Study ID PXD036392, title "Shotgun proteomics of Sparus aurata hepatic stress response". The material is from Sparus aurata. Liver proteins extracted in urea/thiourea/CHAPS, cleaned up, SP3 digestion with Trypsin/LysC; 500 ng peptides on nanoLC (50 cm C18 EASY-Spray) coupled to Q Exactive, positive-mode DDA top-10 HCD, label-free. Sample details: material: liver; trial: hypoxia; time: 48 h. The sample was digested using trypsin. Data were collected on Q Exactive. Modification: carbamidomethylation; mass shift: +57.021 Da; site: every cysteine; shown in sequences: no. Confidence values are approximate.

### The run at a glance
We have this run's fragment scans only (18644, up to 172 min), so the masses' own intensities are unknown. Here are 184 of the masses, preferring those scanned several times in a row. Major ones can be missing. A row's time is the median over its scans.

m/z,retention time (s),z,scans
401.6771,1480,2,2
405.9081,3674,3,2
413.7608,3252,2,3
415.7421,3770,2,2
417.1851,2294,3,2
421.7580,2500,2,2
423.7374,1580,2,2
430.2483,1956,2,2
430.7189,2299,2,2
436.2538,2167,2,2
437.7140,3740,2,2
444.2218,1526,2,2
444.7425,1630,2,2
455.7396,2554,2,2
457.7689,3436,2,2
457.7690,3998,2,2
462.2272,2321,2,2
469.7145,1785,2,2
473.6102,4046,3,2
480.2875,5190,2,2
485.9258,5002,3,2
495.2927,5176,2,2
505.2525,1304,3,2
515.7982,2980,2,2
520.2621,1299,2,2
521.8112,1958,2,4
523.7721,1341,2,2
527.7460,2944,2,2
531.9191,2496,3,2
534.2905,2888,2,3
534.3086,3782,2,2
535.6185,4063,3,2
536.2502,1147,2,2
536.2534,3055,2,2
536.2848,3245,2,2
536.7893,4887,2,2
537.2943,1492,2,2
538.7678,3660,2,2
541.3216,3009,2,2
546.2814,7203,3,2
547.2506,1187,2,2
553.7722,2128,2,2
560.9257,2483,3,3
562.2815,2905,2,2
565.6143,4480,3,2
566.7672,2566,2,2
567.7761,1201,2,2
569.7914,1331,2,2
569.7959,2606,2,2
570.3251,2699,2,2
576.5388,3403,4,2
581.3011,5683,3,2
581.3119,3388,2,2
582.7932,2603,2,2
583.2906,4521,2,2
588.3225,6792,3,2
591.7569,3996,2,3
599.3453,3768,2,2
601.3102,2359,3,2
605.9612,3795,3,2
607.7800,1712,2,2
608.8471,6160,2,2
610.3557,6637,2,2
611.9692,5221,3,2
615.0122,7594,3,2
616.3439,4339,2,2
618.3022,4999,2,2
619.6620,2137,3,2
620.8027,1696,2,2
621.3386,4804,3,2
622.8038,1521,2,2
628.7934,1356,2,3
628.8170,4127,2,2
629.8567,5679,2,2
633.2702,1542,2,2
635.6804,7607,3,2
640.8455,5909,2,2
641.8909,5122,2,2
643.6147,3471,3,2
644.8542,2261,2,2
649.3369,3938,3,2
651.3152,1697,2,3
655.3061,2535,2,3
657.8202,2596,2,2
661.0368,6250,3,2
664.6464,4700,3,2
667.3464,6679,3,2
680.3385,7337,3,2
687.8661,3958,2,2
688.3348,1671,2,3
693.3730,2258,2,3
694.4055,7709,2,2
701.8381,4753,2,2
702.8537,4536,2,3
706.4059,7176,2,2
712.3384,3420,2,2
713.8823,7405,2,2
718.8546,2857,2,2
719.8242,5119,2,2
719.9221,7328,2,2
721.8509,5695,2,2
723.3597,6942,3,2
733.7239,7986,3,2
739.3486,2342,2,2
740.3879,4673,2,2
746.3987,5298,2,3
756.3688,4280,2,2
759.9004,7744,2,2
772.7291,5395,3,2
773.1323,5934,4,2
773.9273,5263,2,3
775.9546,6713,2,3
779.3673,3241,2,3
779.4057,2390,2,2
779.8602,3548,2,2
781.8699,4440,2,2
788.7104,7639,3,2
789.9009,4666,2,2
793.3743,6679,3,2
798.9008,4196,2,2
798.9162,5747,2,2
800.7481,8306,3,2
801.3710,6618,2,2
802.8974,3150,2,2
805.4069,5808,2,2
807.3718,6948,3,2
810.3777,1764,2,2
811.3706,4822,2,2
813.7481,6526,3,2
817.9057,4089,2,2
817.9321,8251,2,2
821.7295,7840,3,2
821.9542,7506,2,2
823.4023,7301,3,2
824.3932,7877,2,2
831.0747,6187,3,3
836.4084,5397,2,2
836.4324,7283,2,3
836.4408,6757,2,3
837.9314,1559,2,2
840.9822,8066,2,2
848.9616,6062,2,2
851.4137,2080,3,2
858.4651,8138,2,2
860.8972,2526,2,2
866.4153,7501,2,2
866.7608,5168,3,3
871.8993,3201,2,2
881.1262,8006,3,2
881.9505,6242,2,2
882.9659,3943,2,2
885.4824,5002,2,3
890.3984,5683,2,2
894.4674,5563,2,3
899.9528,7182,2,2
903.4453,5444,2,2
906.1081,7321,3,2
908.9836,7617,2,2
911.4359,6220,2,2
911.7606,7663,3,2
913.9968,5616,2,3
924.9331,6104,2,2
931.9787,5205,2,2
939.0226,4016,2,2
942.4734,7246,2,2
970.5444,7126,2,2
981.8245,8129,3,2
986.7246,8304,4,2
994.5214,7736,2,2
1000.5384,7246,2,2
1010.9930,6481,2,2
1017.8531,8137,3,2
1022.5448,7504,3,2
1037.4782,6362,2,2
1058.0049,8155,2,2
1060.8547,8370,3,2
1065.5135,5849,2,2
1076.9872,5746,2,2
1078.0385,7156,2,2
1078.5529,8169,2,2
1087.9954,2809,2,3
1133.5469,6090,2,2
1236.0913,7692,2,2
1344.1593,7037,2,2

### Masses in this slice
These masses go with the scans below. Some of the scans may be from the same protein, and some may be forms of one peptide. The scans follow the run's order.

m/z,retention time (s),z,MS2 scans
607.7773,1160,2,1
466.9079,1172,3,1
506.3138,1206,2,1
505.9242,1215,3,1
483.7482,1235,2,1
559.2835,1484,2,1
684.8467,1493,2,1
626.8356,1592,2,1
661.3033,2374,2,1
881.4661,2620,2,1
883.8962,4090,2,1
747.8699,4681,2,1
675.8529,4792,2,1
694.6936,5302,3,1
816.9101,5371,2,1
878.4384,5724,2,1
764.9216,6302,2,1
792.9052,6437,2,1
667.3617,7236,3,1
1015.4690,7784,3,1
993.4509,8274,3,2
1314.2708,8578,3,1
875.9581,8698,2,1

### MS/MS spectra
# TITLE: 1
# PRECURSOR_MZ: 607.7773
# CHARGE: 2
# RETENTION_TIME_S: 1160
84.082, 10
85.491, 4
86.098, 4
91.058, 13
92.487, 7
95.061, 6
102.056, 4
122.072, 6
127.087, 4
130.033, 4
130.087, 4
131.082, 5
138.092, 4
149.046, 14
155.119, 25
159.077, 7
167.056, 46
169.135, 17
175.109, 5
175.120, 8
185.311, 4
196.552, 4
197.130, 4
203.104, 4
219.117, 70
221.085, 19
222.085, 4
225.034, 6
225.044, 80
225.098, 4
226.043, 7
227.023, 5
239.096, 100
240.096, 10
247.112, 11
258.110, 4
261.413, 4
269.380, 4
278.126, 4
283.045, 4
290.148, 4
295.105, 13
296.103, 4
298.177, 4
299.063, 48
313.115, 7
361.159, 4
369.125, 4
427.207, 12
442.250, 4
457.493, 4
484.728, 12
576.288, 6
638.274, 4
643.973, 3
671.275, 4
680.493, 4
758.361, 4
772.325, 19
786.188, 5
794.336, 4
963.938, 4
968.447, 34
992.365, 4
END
Assigned peaks: 175.120 [y1 +R] | 290.148 [y2 +D] | 427.207 [y3 +H] | 671.275 [y5 +ED] | 772.325 [y6 +T] | 968.447 [y8 +PV] | 484.728 [y8^2] | 247.112 [b2 +M[Oxidation]V] | 219.117 [a2] | 298.177 [internal PVT] | 102.056 [E immonium]
Possible sequences: {"M[Oxidation]VPVTEDHDR": 0.99}
From: Biliverdin reductase B (BLVRB, A0A671VDX8)

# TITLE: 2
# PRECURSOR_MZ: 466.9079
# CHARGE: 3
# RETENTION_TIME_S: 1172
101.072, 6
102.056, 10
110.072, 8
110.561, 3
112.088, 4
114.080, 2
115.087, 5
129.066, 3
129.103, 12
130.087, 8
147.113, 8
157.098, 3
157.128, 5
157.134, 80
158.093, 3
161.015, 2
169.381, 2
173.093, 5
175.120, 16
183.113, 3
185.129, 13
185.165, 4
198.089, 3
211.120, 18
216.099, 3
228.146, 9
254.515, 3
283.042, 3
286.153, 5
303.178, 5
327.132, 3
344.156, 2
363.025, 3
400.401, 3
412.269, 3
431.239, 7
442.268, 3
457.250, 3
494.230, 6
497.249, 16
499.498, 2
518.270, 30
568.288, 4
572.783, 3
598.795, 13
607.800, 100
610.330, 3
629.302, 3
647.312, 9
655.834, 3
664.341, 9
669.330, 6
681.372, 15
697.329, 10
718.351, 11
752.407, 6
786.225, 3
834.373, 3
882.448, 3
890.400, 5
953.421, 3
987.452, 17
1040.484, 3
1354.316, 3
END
Assigned peaks: 175.120 [y1 +R] | 303.178 [y2 +Q] | 431.239 [y3 +Q] | 518.270 [y4 +S] | 647.312 [y5 +E] | 718.351 [y6 +A] | 890.400 [y8 +GD] | 987.452 [y9 +P] | 494.230 [y9^2] | 607.800 [y11^2 +AR] | 664.341 [y12^2 +I] | 185.129 [b2 +AI] | 412.269 [b4 +AR] | 681.372 [b7 +PGD] | 752.407 [b8 +A] | 158.093 [y1-17] | 286.153 [y2-17] | 629.302 [y5-18] | 598.795 [y11-18^2] | 655.834 [y12-17^2] | 157.134 [a2] | 198.089 [internal SQ-18] | 216.099 [internal SQ] | 228.146 [internal AR] | 344.156 [internal SQQ] | 101.072 [Q immonium] | 102.056 [E immonium] | 112.088 [R-17 immonium]
Possible sequences: {"AIARPGDAESQQR": 0.99}
From: Talin 1 (TLN1, A0A671YDV1)

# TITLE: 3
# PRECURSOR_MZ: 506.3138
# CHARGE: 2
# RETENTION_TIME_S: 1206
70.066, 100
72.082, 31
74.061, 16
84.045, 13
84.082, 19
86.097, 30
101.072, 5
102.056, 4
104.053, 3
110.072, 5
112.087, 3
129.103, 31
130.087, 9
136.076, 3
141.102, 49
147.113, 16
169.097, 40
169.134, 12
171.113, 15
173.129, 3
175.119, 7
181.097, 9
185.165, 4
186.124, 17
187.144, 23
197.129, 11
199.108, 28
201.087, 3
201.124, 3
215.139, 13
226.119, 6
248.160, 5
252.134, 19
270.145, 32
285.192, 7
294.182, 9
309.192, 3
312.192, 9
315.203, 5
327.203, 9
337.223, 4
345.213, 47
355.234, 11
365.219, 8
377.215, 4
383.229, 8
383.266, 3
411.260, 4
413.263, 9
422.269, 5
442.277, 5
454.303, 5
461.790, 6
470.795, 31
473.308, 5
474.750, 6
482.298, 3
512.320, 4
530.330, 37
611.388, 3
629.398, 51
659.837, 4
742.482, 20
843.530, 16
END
Assigned peaks: 147.113 [y1 +K] | 248.160 [y2 +T] | 345.213 [y3 +P] | 473.308 [y4 +K] | 530.330 [y5 +G] | 629.398 [y6 +V] | 315.203 [y6^2] | 742.482 [y7 +I] | 843.530 [y8 +T] | 422.269 [y8^2] | 470.795 [y9^2 +P] | 169.097 [b2 +AP] | 270.145 [b3 +T] | 383.229 [b4 +I] | 482.298 [b5 +V] | 129.103 [y1-18] | 130.087 [y1-17] | 327.203 [y3-18] | 512.320 [y5-18] | 611.388 [y6-18] | 413.263 [y8-18^2] | 461.790 [y9-18^2] | 252.134 [b3-18] | 365.219 [b4-18] | 141.102 [a2] | 355.234 [a4] | 454.303 [a5] | 171.113 [internal PT-28] | 181.097 [internal PT-18] | 186.124 [internal GK] | 187.144 [internal TI-28] | 197.129 [internal TI-18] | 199.108 [internal PT] | 215.139 [internal TI] | 285.192 [internal VGK] | 294.182 [internal PTI-18] | 312.192 [internal PTI] | 411.260 [internal PTIV] | 70.066 [P immonium] | 72.082 [V immonium] | 74.061 [T immonium] | 84.082 [K-17 immonium] | 86.097 [L/I immonium]
Possible sequences: {"APTIVGKPTK": 0.99}
From: Dolichyl-diphosphooligosaccharide--protein glycosyltransferase 48 kDa subunit (DDOST, A0A671URB6)

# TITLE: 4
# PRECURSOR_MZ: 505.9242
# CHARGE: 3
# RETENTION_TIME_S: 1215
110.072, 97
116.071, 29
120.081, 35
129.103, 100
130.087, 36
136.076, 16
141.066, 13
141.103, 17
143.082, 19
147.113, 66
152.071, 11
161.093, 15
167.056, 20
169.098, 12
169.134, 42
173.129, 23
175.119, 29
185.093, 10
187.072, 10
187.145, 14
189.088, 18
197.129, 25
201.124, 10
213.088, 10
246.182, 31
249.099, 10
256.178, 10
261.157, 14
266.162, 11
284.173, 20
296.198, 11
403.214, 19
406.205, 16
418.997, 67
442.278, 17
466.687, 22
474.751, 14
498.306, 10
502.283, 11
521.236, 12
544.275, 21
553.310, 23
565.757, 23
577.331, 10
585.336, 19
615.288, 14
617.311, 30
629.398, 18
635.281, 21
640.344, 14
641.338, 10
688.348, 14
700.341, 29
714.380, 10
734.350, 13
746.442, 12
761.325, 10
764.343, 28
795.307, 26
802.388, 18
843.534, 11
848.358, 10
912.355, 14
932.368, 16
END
Assigned peaks: 147.113 [y1 +K] | 284.173 [y2 +H] | 498.306 [y4 +TI] | 585.336 [y5 +S] | 714.380 [y6 +E] | 256.178 [b2 +RV] | 403.214 [b3 +M[Oxidation]] | 502.283 [b4 +V] | 617.311 [b5 +D] | 688.348 [b6 +A] | 802.388 [b7 +N] | 129.103 [y1-18] | 130.087 [y1-17] | 266.162 [y2-18] | 406.205 [y7-17^2] | 553.310 [b5-64] | 110.072 [H immonium]
Possible sequences: {"RVM[Oxidation]VDANESTIHK": 0.99}
From: Glycine amidinotransferase (GATM, A0A671XX23)

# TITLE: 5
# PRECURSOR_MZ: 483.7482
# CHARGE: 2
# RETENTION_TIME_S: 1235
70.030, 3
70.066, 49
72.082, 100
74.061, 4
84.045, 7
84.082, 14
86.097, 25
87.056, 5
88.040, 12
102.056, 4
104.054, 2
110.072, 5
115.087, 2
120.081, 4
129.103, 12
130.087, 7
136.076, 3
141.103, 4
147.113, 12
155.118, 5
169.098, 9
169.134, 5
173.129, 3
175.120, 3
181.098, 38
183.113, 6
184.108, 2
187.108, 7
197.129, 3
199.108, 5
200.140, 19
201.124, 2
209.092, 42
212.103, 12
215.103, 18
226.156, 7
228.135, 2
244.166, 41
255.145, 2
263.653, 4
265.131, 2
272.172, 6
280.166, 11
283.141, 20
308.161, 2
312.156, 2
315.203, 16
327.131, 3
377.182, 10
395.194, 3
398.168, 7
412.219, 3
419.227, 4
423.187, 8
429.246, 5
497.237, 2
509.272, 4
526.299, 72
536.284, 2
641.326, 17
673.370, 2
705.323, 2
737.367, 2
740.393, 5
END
Assigned peaks: 147.113 [y1 +K] | 244.166 [y2 +P] | 315.203 [y3 +A] | 429.246 [y4 +N] | 526.299 [y5 +P] | 263.653 [y5^2] | 641.326 [y6 +D] | 740.393 [y7 +V] | 419.227 [y8^2 +P] | 129.103 [y1-18] | 130.087 [y1-17] | 226.156 [y2-18] | 412.219 [y4-17] | 509.272 [y5-17] | 209.092 [b2-18] | 308.161 [b3-18] | 423.187 [b4-18] | 705.323 [b7-18] | 102.056 [a1] | 199.108 [a2] | 141.103 [internal AP-28] | 169.098 [internal AP] | 169.134 [internal PV-28] | 184.108 [internal PN-28] | 187.108 [internal VD-28] | 197.129 [internal PV] | 212.103 [internal PN] | 215.103 [internal VD] | 283.141 [internal PNA] | 312.156 [internal PVD] | 327.131 [internal DPN] | 398.168 [internal DPNA] | 70.066 [P immonium] | 72.082 [V immonium] | 84.045 [E-18 immonium] | 84.082 [K-17 immonium] | 87.056 [N immonium] | 88.040 [D immonium]
Possible sequences: {"EPVDPNAPK": 0.99}
From: Vigilin (HDLBP, A0A671VJ82)

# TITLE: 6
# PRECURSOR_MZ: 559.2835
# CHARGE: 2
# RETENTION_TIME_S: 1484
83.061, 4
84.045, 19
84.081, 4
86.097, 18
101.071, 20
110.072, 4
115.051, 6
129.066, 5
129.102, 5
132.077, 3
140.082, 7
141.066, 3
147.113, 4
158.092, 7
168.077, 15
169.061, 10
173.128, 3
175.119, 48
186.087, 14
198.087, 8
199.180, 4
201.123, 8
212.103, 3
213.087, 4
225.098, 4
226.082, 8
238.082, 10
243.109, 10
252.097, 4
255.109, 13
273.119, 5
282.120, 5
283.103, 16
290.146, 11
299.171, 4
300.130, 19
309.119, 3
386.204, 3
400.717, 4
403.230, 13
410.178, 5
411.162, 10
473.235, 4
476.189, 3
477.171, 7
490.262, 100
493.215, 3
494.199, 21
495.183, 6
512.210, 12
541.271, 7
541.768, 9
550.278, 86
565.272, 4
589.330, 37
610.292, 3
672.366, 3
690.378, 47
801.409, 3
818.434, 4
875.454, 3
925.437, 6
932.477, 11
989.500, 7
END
Assigned peaks: 175.119 [y1 +R] | 290.146 [y2 +D] | 403.230 [y3 +L] | 490.262 [y4 +S] | 589.330 [y5 +V] | 690.378 [y6 +T] | 818.434 [y7 +Q] | 875.454 [y8 +G] | 932.477 [y9 +G] | 989.500 [y10 +G] | 186.087 [b2 +QG] | 243.109 [b3 +G] | 300.130 [b4 +G] | 273.119 [y2-17] | 386.204 [y3-17] | 473.235 [y4-17] | 672.366 [y6-18] | 801.409 [y7-17] | 400.717 [y7-18^2] | 168.077 [b2-18] | 169.061 [b2-17] | 225.098 [b3-18] | 226.082 [b3-17] | 282.120 [b4-18] | 283.103 [b4-17] | 410.178 [b5-18] | 411.162 [b5-17] | 512.210 [b6-17] | 610.292 [b7-18] | 925.437 [b10-18] | 101.071 [a1] | 158.092 [a2] | 550.278 [precursor-18^2] | 115.051 [internal GG] | 173.128 [internal TV-28] | 201.123 [internal TV] | 84.045 [Q-17 immonium] | 86.097 [L/I immonium]
Possible sequences: {"QGGGQTVSLDR": 0.99}
From: Metalloendopeptidase (LOC115580127, A0A671UHR6)

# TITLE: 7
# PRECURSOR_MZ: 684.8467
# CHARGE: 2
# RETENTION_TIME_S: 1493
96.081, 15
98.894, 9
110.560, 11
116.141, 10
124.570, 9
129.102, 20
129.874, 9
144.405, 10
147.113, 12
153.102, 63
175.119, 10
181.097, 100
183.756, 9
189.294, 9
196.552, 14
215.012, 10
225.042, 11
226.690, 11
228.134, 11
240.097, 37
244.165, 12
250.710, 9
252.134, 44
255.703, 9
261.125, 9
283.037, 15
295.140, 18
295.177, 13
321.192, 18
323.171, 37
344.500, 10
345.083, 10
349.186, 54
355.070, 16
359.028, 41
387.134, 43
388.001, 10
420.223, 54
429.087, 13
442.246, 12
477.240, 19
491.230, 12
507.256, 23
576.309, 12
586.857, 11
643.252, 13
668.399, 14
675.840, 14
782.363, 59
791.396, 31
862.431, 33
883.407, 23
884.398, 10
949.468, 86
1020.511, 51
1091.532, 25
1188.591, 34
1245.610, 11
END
Assigned peaks: no assignments
Possible sequences: unassigned

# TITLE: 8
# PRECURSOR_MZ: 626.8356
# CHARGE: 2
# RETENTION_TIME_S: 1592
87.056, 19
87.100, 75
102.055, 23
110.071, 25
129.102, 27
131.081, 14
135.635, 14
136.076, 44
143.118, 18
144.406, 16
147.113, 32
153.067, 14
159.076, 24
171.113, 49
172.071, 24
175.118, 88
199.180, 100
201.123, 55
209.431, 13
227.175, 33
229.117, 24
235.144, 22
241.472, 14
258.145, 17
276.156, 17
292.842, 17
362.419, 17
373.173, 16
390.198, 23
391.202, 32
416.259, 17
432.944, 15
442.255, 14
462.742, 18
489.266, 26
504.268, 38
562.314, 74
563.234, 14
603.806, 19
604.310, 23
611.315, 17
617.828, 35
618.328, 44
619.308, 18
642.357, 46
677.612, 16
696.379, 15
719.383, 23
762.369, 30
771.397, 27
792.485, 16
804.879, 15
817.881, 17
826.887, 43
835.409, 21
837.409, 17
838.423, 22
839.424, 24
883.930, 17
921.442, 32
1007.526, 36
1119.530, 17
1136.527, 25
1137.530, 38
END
Assigned peaks: 175.118 [y1 +R] | 416.259 [y3 +QL] | 642.357 [y5 +PE] | 771.397 [y6 +E] | 562.314 [y9^2 +VPR] | 229.117 [b2 +EV] | 611.315 [b5 +PRE] | 837.409 [b7 +PE] | 1007.526 [y8-17] | 504.268 [y8-17^2] | 102.055 [a1] | 201.123 [a2] | 617.828 [precursor-18^2] | 618.328 [precursor-17^2]
Possible sequences: {"EVPREPEQLR": 0.80}
From: Heterogeneous nuclear ribonucleoprotein A1b (HNRNPA1L2, A0A671X7L2), if the peptide is right

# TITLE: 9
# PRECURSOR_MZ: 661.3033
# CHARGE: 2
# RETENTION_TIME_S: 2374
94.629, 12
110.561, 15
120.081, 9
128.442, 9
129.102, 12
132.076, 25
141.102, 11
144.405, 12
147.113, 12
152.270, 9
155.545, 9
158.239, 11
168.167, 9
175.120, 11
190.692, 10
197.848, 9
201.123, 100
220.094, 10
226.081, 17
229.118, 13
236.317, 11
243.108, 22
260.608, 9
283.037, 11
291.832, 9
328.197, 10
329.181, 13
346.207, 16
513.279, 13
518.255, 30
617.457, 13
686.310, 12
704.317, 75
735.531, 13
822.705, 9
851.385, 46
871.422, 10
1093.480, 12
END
Assigned peaks: 147.113 [y1 +K] | 346.207 [y3 +QA] | 518.255 [y5 +GD] | 704.317 [y7 +GE] | 851.385 [y8 +F] | 1093.480 [y10 +NQ] | 229.118 [b2 +DI] | 129.102 [y1-18] | 328.197 [y3-18] | 329.181 [y3-17] | 686.310 [y7-18] | 201.123 [a2] | 243.108 [internal NQ] | 120.081 [F immonium]
Possible sequences: {"DINQFGEGDQAK": 0.99}
From: Vigilin (HDLBP, A0A671VJ82)

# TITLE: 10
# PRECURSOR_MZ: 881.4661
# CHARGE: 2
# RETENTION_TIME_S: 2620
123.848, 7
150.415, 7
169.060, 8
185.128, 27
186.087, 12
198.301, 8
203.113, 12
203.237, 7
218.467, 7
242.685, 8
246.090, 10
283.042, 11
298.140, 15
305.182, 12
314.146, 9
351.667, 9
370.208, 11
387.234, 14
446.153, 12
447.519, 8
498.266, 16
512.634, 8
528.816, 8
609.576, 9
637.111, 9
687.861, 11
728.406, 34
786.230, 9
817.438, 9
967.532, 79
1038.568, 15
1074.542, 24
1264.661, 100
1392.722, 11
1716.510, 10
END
Assigned peaks: 728.406 [y6] | 967.532 [y9 +PAA] | 1038.568 [y10 +A] | 1264.661 [y12 +PE] | 1392.722 [y13 +Q] | 185.128 [b2 +AL] | 370.208 [b4 +GQ] | 498.266 [b5 +Q] | 687.861 [y13-18^2] | 186.087 [internal GQ] | 298.140 [internal PEA] | 314.146 [internal GQQ]
Possible sequences: {"ALGQQPEAPAAPVQTQR": 0.90}
From: Protein transport protein Sec31A (SEC31A, A0A671WPR0)

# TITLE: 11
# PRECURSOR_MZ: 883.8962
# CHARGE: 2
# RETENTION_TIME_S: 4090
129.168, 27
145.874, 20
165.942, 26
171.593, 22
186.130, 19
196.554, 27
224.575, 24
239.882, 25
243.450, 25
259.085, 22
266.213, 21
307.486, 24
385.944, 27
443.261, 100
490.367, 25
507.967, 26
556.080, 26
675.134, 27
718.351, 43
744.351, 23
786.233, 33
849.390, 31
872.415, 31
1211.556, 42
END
Assigned peaks: 443.261 [y4] | 718.351 [y7 +GSM] | 849.390 [y8 +M] | 1211.556 [y11 +SFQ]
Possible sequences: {"SGAGGPESFQMGSMPQAK": 0.60}
From: Talin 1 (TLN1, A0A671YDV1), if the peptide is right

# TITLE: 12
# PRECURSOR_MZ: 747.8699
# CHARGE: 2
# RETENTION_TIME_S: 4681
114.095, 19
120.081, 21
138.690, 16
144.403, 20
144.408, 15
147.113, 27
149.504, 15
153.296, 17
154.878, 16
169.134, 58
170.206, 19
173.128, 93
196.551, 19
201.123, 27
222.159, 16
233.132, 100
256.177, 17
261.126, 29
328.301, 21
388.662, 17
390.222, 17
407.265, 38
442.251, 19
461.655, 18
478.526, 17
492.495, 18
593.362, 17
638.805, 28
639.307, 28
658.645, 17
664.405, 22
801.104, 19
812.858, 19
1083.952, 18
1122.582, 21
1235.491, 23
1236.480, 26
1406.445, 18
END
Assigned peaks: 147.113 [y1 +K] | 407.265 [y3 +FL] | 593.362 [y5 +SV] | 664.405 [y6 +A] | 201.123 [b2 +TV] | 638.805 [y11-18^2] | 173.128 [a2] | 120.081 [F immonium] | 639.307 [y11-18^2+i]
Possible sequences: {"TVQEDEEASVFLK": 0.90}
From: Hephaestin (CP, A0A671YT73)

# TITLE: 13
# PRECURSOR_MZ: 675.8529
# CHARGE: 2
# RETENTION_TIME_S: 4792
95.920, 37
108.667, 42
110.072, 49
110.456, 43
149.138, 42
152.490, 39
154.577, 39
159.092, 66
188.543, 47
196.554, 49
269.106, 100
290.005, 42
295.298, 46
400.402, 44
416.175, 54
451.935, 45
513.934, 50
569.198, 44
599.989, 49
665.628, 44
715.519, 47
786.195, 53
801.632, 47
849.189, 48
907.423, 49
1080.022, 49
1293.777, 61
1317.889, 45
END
Assigned peaks: 269.106 [b2 +MH] | 416.175 [b3 +F] | 110.072 [H immonium]
Possible sequences: {"MHFNPELPPLR": 0.60}
From: Amine oxidase (mao, A0A671TPY8), if the peptide is right

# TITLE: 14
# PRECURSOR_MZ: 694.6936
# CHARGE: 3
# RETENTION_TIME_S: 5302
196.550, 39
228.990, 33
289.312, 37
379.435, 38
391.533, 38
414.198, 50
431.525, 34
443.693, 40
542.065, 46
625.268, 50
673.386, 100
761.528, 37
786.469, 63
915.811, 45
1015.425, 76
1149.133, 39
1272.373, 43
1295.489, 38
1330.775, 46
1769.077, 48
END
Assigned peaks: 673.386 [y7] | 786.469 [y8 +I] | 625.268 [b5] | 443.693 [b7^2 +FN] | 1015.425 [b8 +E]
Possible sequences: {"DRTHDFNEPALIGGDIAIK": 0.90}
From: Metalloendopeptidase (LOC115580127, A0A671UHR6)

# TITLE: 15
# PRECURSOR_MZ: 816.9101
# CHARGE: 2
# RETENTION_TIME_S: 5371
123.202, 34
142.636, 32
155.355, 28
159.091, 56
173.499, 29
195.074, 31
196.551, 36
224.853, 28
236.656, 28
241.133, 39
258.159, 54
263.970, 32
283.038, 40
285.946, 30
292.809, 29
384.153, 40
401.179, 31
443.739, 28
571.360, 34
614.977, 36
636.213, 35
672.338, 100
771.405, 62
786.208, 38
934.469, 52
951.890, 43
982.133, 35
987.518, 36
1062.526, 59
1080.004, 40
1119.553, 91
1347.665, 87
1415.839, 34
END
Assigned peaks: 672.338 [y6] | 771.405 [y7 +V] | 934.469 [y8 +Y] | 1062.526 [y10 +GA] | 1119.553 [y11 +G] | 1347.665 [y13 +DL] | 401.179 [b3 +WVD] | 258.159 [a2] | 159.091 [W immonium]
Possible sequences: {"WVDLGGAYVGPTQNR": 0.99}
From: Amine oxidase (mao, A0A671TPY8)

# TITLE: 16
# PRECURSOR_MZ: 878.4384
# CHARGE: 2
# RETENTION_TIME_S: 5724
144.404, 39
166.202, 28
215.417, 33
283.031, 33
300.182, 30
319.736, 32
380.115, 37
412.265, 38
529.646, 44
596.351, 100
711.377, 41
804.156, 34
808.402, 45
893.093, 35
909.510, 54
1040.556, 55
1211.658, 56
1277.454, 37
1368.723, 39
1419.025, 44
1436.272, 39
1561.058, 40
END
Assigned peaks: 596.351 [y6] | 711.377 [y7 +D] | 909.510 [y9 +VV] | 1040.556 [y10 +M] | 1368.723 [y14]
Possible sequences: {"SN[Deamidated]GQGTGLMVVDGPGLPR": 0.85}
From: Regulator of microtubule dynamics protein 2 (LOC115597072, A0A671TSQ5)

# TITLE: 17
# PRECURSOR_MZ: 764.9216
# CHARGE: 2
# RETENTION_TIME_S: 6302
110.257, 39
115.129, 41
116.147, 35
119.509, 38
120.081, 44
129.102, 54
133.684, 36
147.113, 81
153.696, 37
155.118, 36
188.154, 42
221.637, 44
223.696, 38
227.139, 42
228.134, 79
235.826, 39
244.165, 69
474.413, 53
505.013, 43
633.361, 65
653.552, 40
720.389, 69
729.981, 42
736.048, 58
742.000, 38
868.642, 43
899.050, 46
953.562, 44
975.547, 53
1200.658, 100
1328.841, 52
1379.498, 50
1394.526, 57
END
Assigned peaks: 147.113 [y1 +K] | 633.361 [y5] | 720.389 [y6 +S] | 975.547 [y9 +AAL] | 1200.658 [y11 +PQ] | 228.134 [b2 +NL] | 129.102 [y1-18] | 120.081 [F immonium]
Possible sequences: {"NLTPQAALSPEFLK": 0.90}
From: Pyridine nucleotide-disulfide oxidoreductase domain-containing protein 2 (pyroxd2, A0A671VYA8)

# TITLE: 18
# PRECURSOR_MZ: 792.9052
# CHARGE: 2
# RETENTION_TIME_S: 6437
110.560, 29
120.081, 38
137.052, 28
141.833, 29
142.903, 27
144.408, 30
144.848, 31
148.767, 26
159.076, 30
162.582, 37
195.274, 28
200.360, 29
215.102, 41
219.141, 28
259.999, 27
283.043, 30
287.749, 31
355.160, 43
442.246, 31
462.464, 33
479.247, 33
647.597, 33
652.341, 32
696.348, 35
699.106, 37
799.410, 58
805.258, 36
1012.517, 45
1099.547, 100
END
Assigned peaks: 652.341 [y6] | 799.410 [y7 +F] | 1012.517 [y9 +NV] | 1099.547 [y10 +S] | 215.102 [b2 +VD] | 355.160 [b4-18] | 120.081 [F immonium]
Possible sequences: {"VDASISNVFATAAYR": 0.90}
From: Myeloid-specific peroxidase (mpx, A0A671YI18)

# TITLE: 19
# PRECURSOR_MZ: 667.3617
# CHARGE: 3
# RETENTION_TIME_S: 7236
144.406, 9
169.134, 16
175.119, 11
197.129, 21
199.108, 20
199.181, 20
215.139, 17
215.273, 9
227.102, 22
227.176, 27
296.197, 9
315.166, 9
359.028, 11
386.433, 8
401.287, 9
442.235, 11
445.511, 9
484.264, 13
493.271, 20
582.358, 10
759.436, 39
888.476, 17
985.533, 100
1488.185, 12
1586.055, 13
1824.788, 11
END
Assigned peaks: 175.119 [y1 +R] | 401.287 [y3 +LL] | 759.436 [y6 +TQE] | 888.476 [y7 +E] | 985.533 [y8 +P] | 493.271 [y8^2] | 484.264 [y8-18^2] | 215.139 [a2] | 169.134 [internal PV-28] | 197.129 [internal PV] | 199.108 [internal PE-28] | 199.181 [internal LL-28] | 227.102 [internal PE] | 227.176 [internal LL] | 296.197 [internal PVV] | 315.166 [internal VTGG]
Possible sequences: {"ELYPVVTGGVPETQELLR": 0.90}
From: Aldehyde dehydrogenase (aldh3a2b, A0A671W9Z7)

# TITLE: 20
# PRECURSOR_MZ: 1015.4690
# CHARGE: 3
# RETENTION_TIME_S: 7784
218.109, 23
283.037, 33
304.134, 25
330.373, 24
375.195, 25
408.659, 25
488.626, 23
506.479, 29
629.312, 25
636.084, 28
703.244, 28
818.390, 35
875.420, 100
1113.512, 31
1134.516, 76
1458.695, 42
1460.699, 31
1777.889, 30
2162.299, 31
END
Assigned peaks: 375.195 [y3 +EAR] | 818.390 [y7] | 875.420 [y8 +G] | 1134.516 [y10 +CV] | 1458.695 [y14] | 1113.512 [b10]
Possible sequences: {"LAQEWLGEDAPNFDPAGVCVGSQEVEAR": 0.60}
From: Nicotinate-nucleotide pyrophosphorylase [carboxylating] (QPRT, A0A671TKI3), if the peptide is right

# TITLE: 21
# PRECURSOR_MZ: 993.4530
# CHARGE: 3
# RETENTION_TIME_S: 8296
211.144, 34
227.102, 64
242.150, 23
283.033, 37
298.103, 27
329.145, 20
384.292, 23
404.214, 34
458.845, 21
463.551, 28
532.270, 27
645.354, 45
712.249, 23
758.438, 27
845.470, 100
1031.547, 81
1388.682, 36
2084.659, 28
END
Assigned peaks: 404.214 [y3 +QEK] | 532.270 [y4 +Q] | 645.354 [y5 +L] | 758.438 [y6 +L] | 845.470 [y7 +S] | 1031.547 [y8 +W] | 1388.682 [y11 +PEM] | 227.102 [internal PE] | 242.150 [internal LQ]
Possible sequences: {"SSAGGWTGQESLAQDDPEMWSLLQQEK": 0.90}
From: Serine hydroxymethyltransferase (SHMT2, A0A671VP96)

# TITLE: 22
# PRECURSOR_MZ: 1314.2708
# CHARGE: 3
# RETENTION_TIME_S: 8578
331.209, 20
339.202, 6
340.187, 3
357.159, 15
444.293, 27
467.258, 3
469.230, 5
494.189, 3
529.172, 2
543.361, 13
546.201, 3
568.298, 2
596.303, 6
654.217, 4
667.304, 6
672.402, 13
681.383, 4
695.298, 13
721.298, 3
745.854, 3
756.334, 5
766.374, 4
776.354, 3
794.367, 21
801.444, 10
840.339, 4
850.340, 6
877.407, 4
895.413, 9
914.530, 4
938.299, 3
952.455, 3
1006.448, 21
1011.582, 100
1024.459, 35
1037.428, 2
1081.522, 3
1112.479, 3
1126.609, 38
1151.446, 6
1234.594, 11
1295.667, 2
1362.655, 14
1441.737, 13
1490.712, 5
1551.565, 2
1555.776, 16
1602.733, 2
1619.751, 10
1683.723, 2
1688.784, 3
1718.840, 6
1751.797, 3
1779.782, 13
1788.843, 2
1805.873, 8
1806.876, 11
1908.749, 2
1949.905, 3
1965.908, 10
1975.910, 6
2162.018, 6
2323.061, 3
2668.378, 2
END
Assigned peaks: 331.209 [y3 +VGR] | 444.293 [y4 +I] | 543.361 [y5 +V] | 672.402 [y6 +E] | 801.444 [y7 +E] | 914.530 [y8 +L] | 1011.582 [y9 +P] | 1126.609 [y10 +D] | 1441.737 [y12 +EW] | 1555.776 [y13 +N] | 1718.840 [y14 +Y] | 1805.873 [y15 +S] | 1965.908 [y16 +C] | 2162.018 [y18 +PV] | 1081.522 [y18^2] | 695.298 [b6] | 794.367 [b7 +V] | 895.413 [b8 +T] | 1024.459 [b9 +E] | 1234.594 [b11 +PL] | 1362.655 [b12 +Q] | 1490.712 [b13 +Q] | 745.854 [b13^2] | 1619.751 [b14 +E] | 1779.782 [b15 +C] | 1975.910 [b17 +PV] | 1295.667 [y11-17] | 1788.843 [y15-17] | 776.354 [b7-18] | 877.407 [b8-18] | 1006.448 [b9-18] | 1602.733 [b14-17] | 667.304 [a6] | 766.374 [a7] | 1751.797 [a15] | 339.202 [internal PLQ] | 340.187 [internal EPL] | 357.159 [internal CPV] | 467.258 [internal PLQQ] | 469.230 [internal PLEE] | 494.189 [internal SYNE] | 546.201 [internal QQEC] | 568.298 [internal PLEEV] | 596.303 [internal PLQQE] | 681.383 [internal PLEEVI] | 721.298 [internal PVCSYN] | 756.334 [internal PLQQEC] | 1806.876 [y15+i]
Possible sequences: {"ALDEEHVTEPLQQECPVCSYNEWDPLEEVIVGR": 0.99}
From: Glycine amidinotransferase (GATM, A0A671XX23)

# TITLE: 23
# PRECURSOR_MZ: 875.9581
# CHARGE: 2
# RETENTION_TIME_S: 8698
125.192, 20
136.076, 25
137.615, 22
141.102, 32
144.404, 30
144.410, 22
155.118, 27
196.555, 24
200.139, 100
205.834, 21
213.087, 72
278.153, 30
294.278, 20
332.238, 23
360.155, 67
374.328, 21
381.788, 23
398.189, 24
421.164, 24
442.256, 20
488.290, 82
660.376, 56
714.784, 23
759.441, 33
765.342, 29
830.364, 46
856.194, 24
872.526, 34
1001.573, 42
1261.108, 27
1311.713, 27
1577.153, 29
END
Assigned peaks: 278.153 [y2 +MK] | 488.290 [y4 +PI] | 660.376 [y6 +TA] | 759.441 [y7 +V] | 872.526 [y8 +I] | 1001.573 [y9 +E] | 1311.713 [y11 +FY] | 200.139 [a2] | 360.155 [internal PDF] | 765.342 [internal PDFYEI] | 136.076 [Y immonium]
Possible sequences: {"NIPDFYEIVTAPIMK": 0.99}
From: Pyridine nucleotide-disulfide oxidoreductase domain-containing protein 2 (pyroxd2, A0A671VYA8)

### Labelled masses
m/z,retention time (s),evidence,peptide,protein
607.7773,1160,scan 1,M[Oxidation]VPVTEDHDR,BLVRB
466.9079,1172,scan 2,AIARPGDAESQQR,TLN1
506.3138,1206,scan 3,APTIVGKPTK,DDOST
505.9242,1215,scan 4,RVM[Oxidation]VDANESTIHK,GATM
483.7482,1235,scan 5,EPVDPNAPK,HDLBP
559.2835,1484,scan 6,QGGGQTVSLDR,Metalloendopeptidase (A0A671UHR6)
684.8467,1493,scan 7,unlabelled,-
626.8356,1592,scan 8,EVPREPEQLR (uncertain),"HNRNPA1L2, if the peptide is right"
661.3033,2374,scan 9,DINQFGEGDQAK,HDLBP
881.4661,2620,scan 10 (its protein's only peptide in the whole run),ALGQQPEAPAAPVQTQR,SEC31A (rests on one peptide)
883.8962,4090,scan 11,SGAGGPESFQMGSMPQAK (uncertain),"TLN1, if the peptide is right"
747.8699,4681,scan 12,TVQEDEEASVFLK,Hephaestin (A0A671YT73)
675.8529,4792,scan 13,MHFNPELPPLR (uncertain),"mao, if the peptide is right"
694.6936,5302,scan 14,DRTHDFNEPALIGGDIAIK,Metalloendopeptidase (A0A671UHR6)
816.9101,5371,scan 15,WVDLGGAYVGPTQNR,mao
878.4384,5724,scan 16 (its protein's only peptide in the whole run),SN[Deamidated]GQGTGLMVVDGPGLPR,Regulator of microtubule dynamics protein 2 (A0A671TSQ5) (rests on one peptide)
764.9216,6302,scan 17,NLTPQAALSPEFLK,pyroxd2
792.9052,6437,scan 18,VDASISNVFATAAYR,mpx
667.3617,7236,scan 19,ELYPVVTGGVPETQELLR,aldh3a2b
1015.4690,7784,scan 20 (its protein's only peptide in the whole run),LAQEWLGEDAPNFDPAGVCVGSQEVEAR (uncertain),"QPRT, if the peptide is right (rests on one peptide)"
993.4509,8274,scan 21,SSAGGWTGQESLAQDDPEMWSLLQQEK,SHMT2
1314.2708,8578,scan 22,ALDEEHVTEPLQQECPVCSYNEWDPLEEVIVGR,GATM
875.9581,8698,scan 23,NIPDFYEIVTAPIMK,pyroxd2

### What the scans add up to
- Scans 4 and 22: 2 peptides of Glycine amidinotransferase (GATM, A0A671XX23). These scans cover residues 50-82 and 369-381 of its 423 residues.
- Scans 5 and 9: 2 peptides of Vigilin (HDLBP, A0A671VJ82). These scans cover residues 95-106 and 941-949 of its 1274 residues.
- Scans 6 and 14: 2 peptides of Metalloendopeptidase (LOC115580127, A0A671UHR6). These scans cover residues 46-64 and 148-158 of its 268 residues.
- Scans 17 and 23: 2 peptides of Pyridine nucleotide-disulfide oxidoreductase domain-containing protein 2 (pyroxd2, A0A671VYA8). These scans cover residues 214-228 and 349-362 of its 578 residues.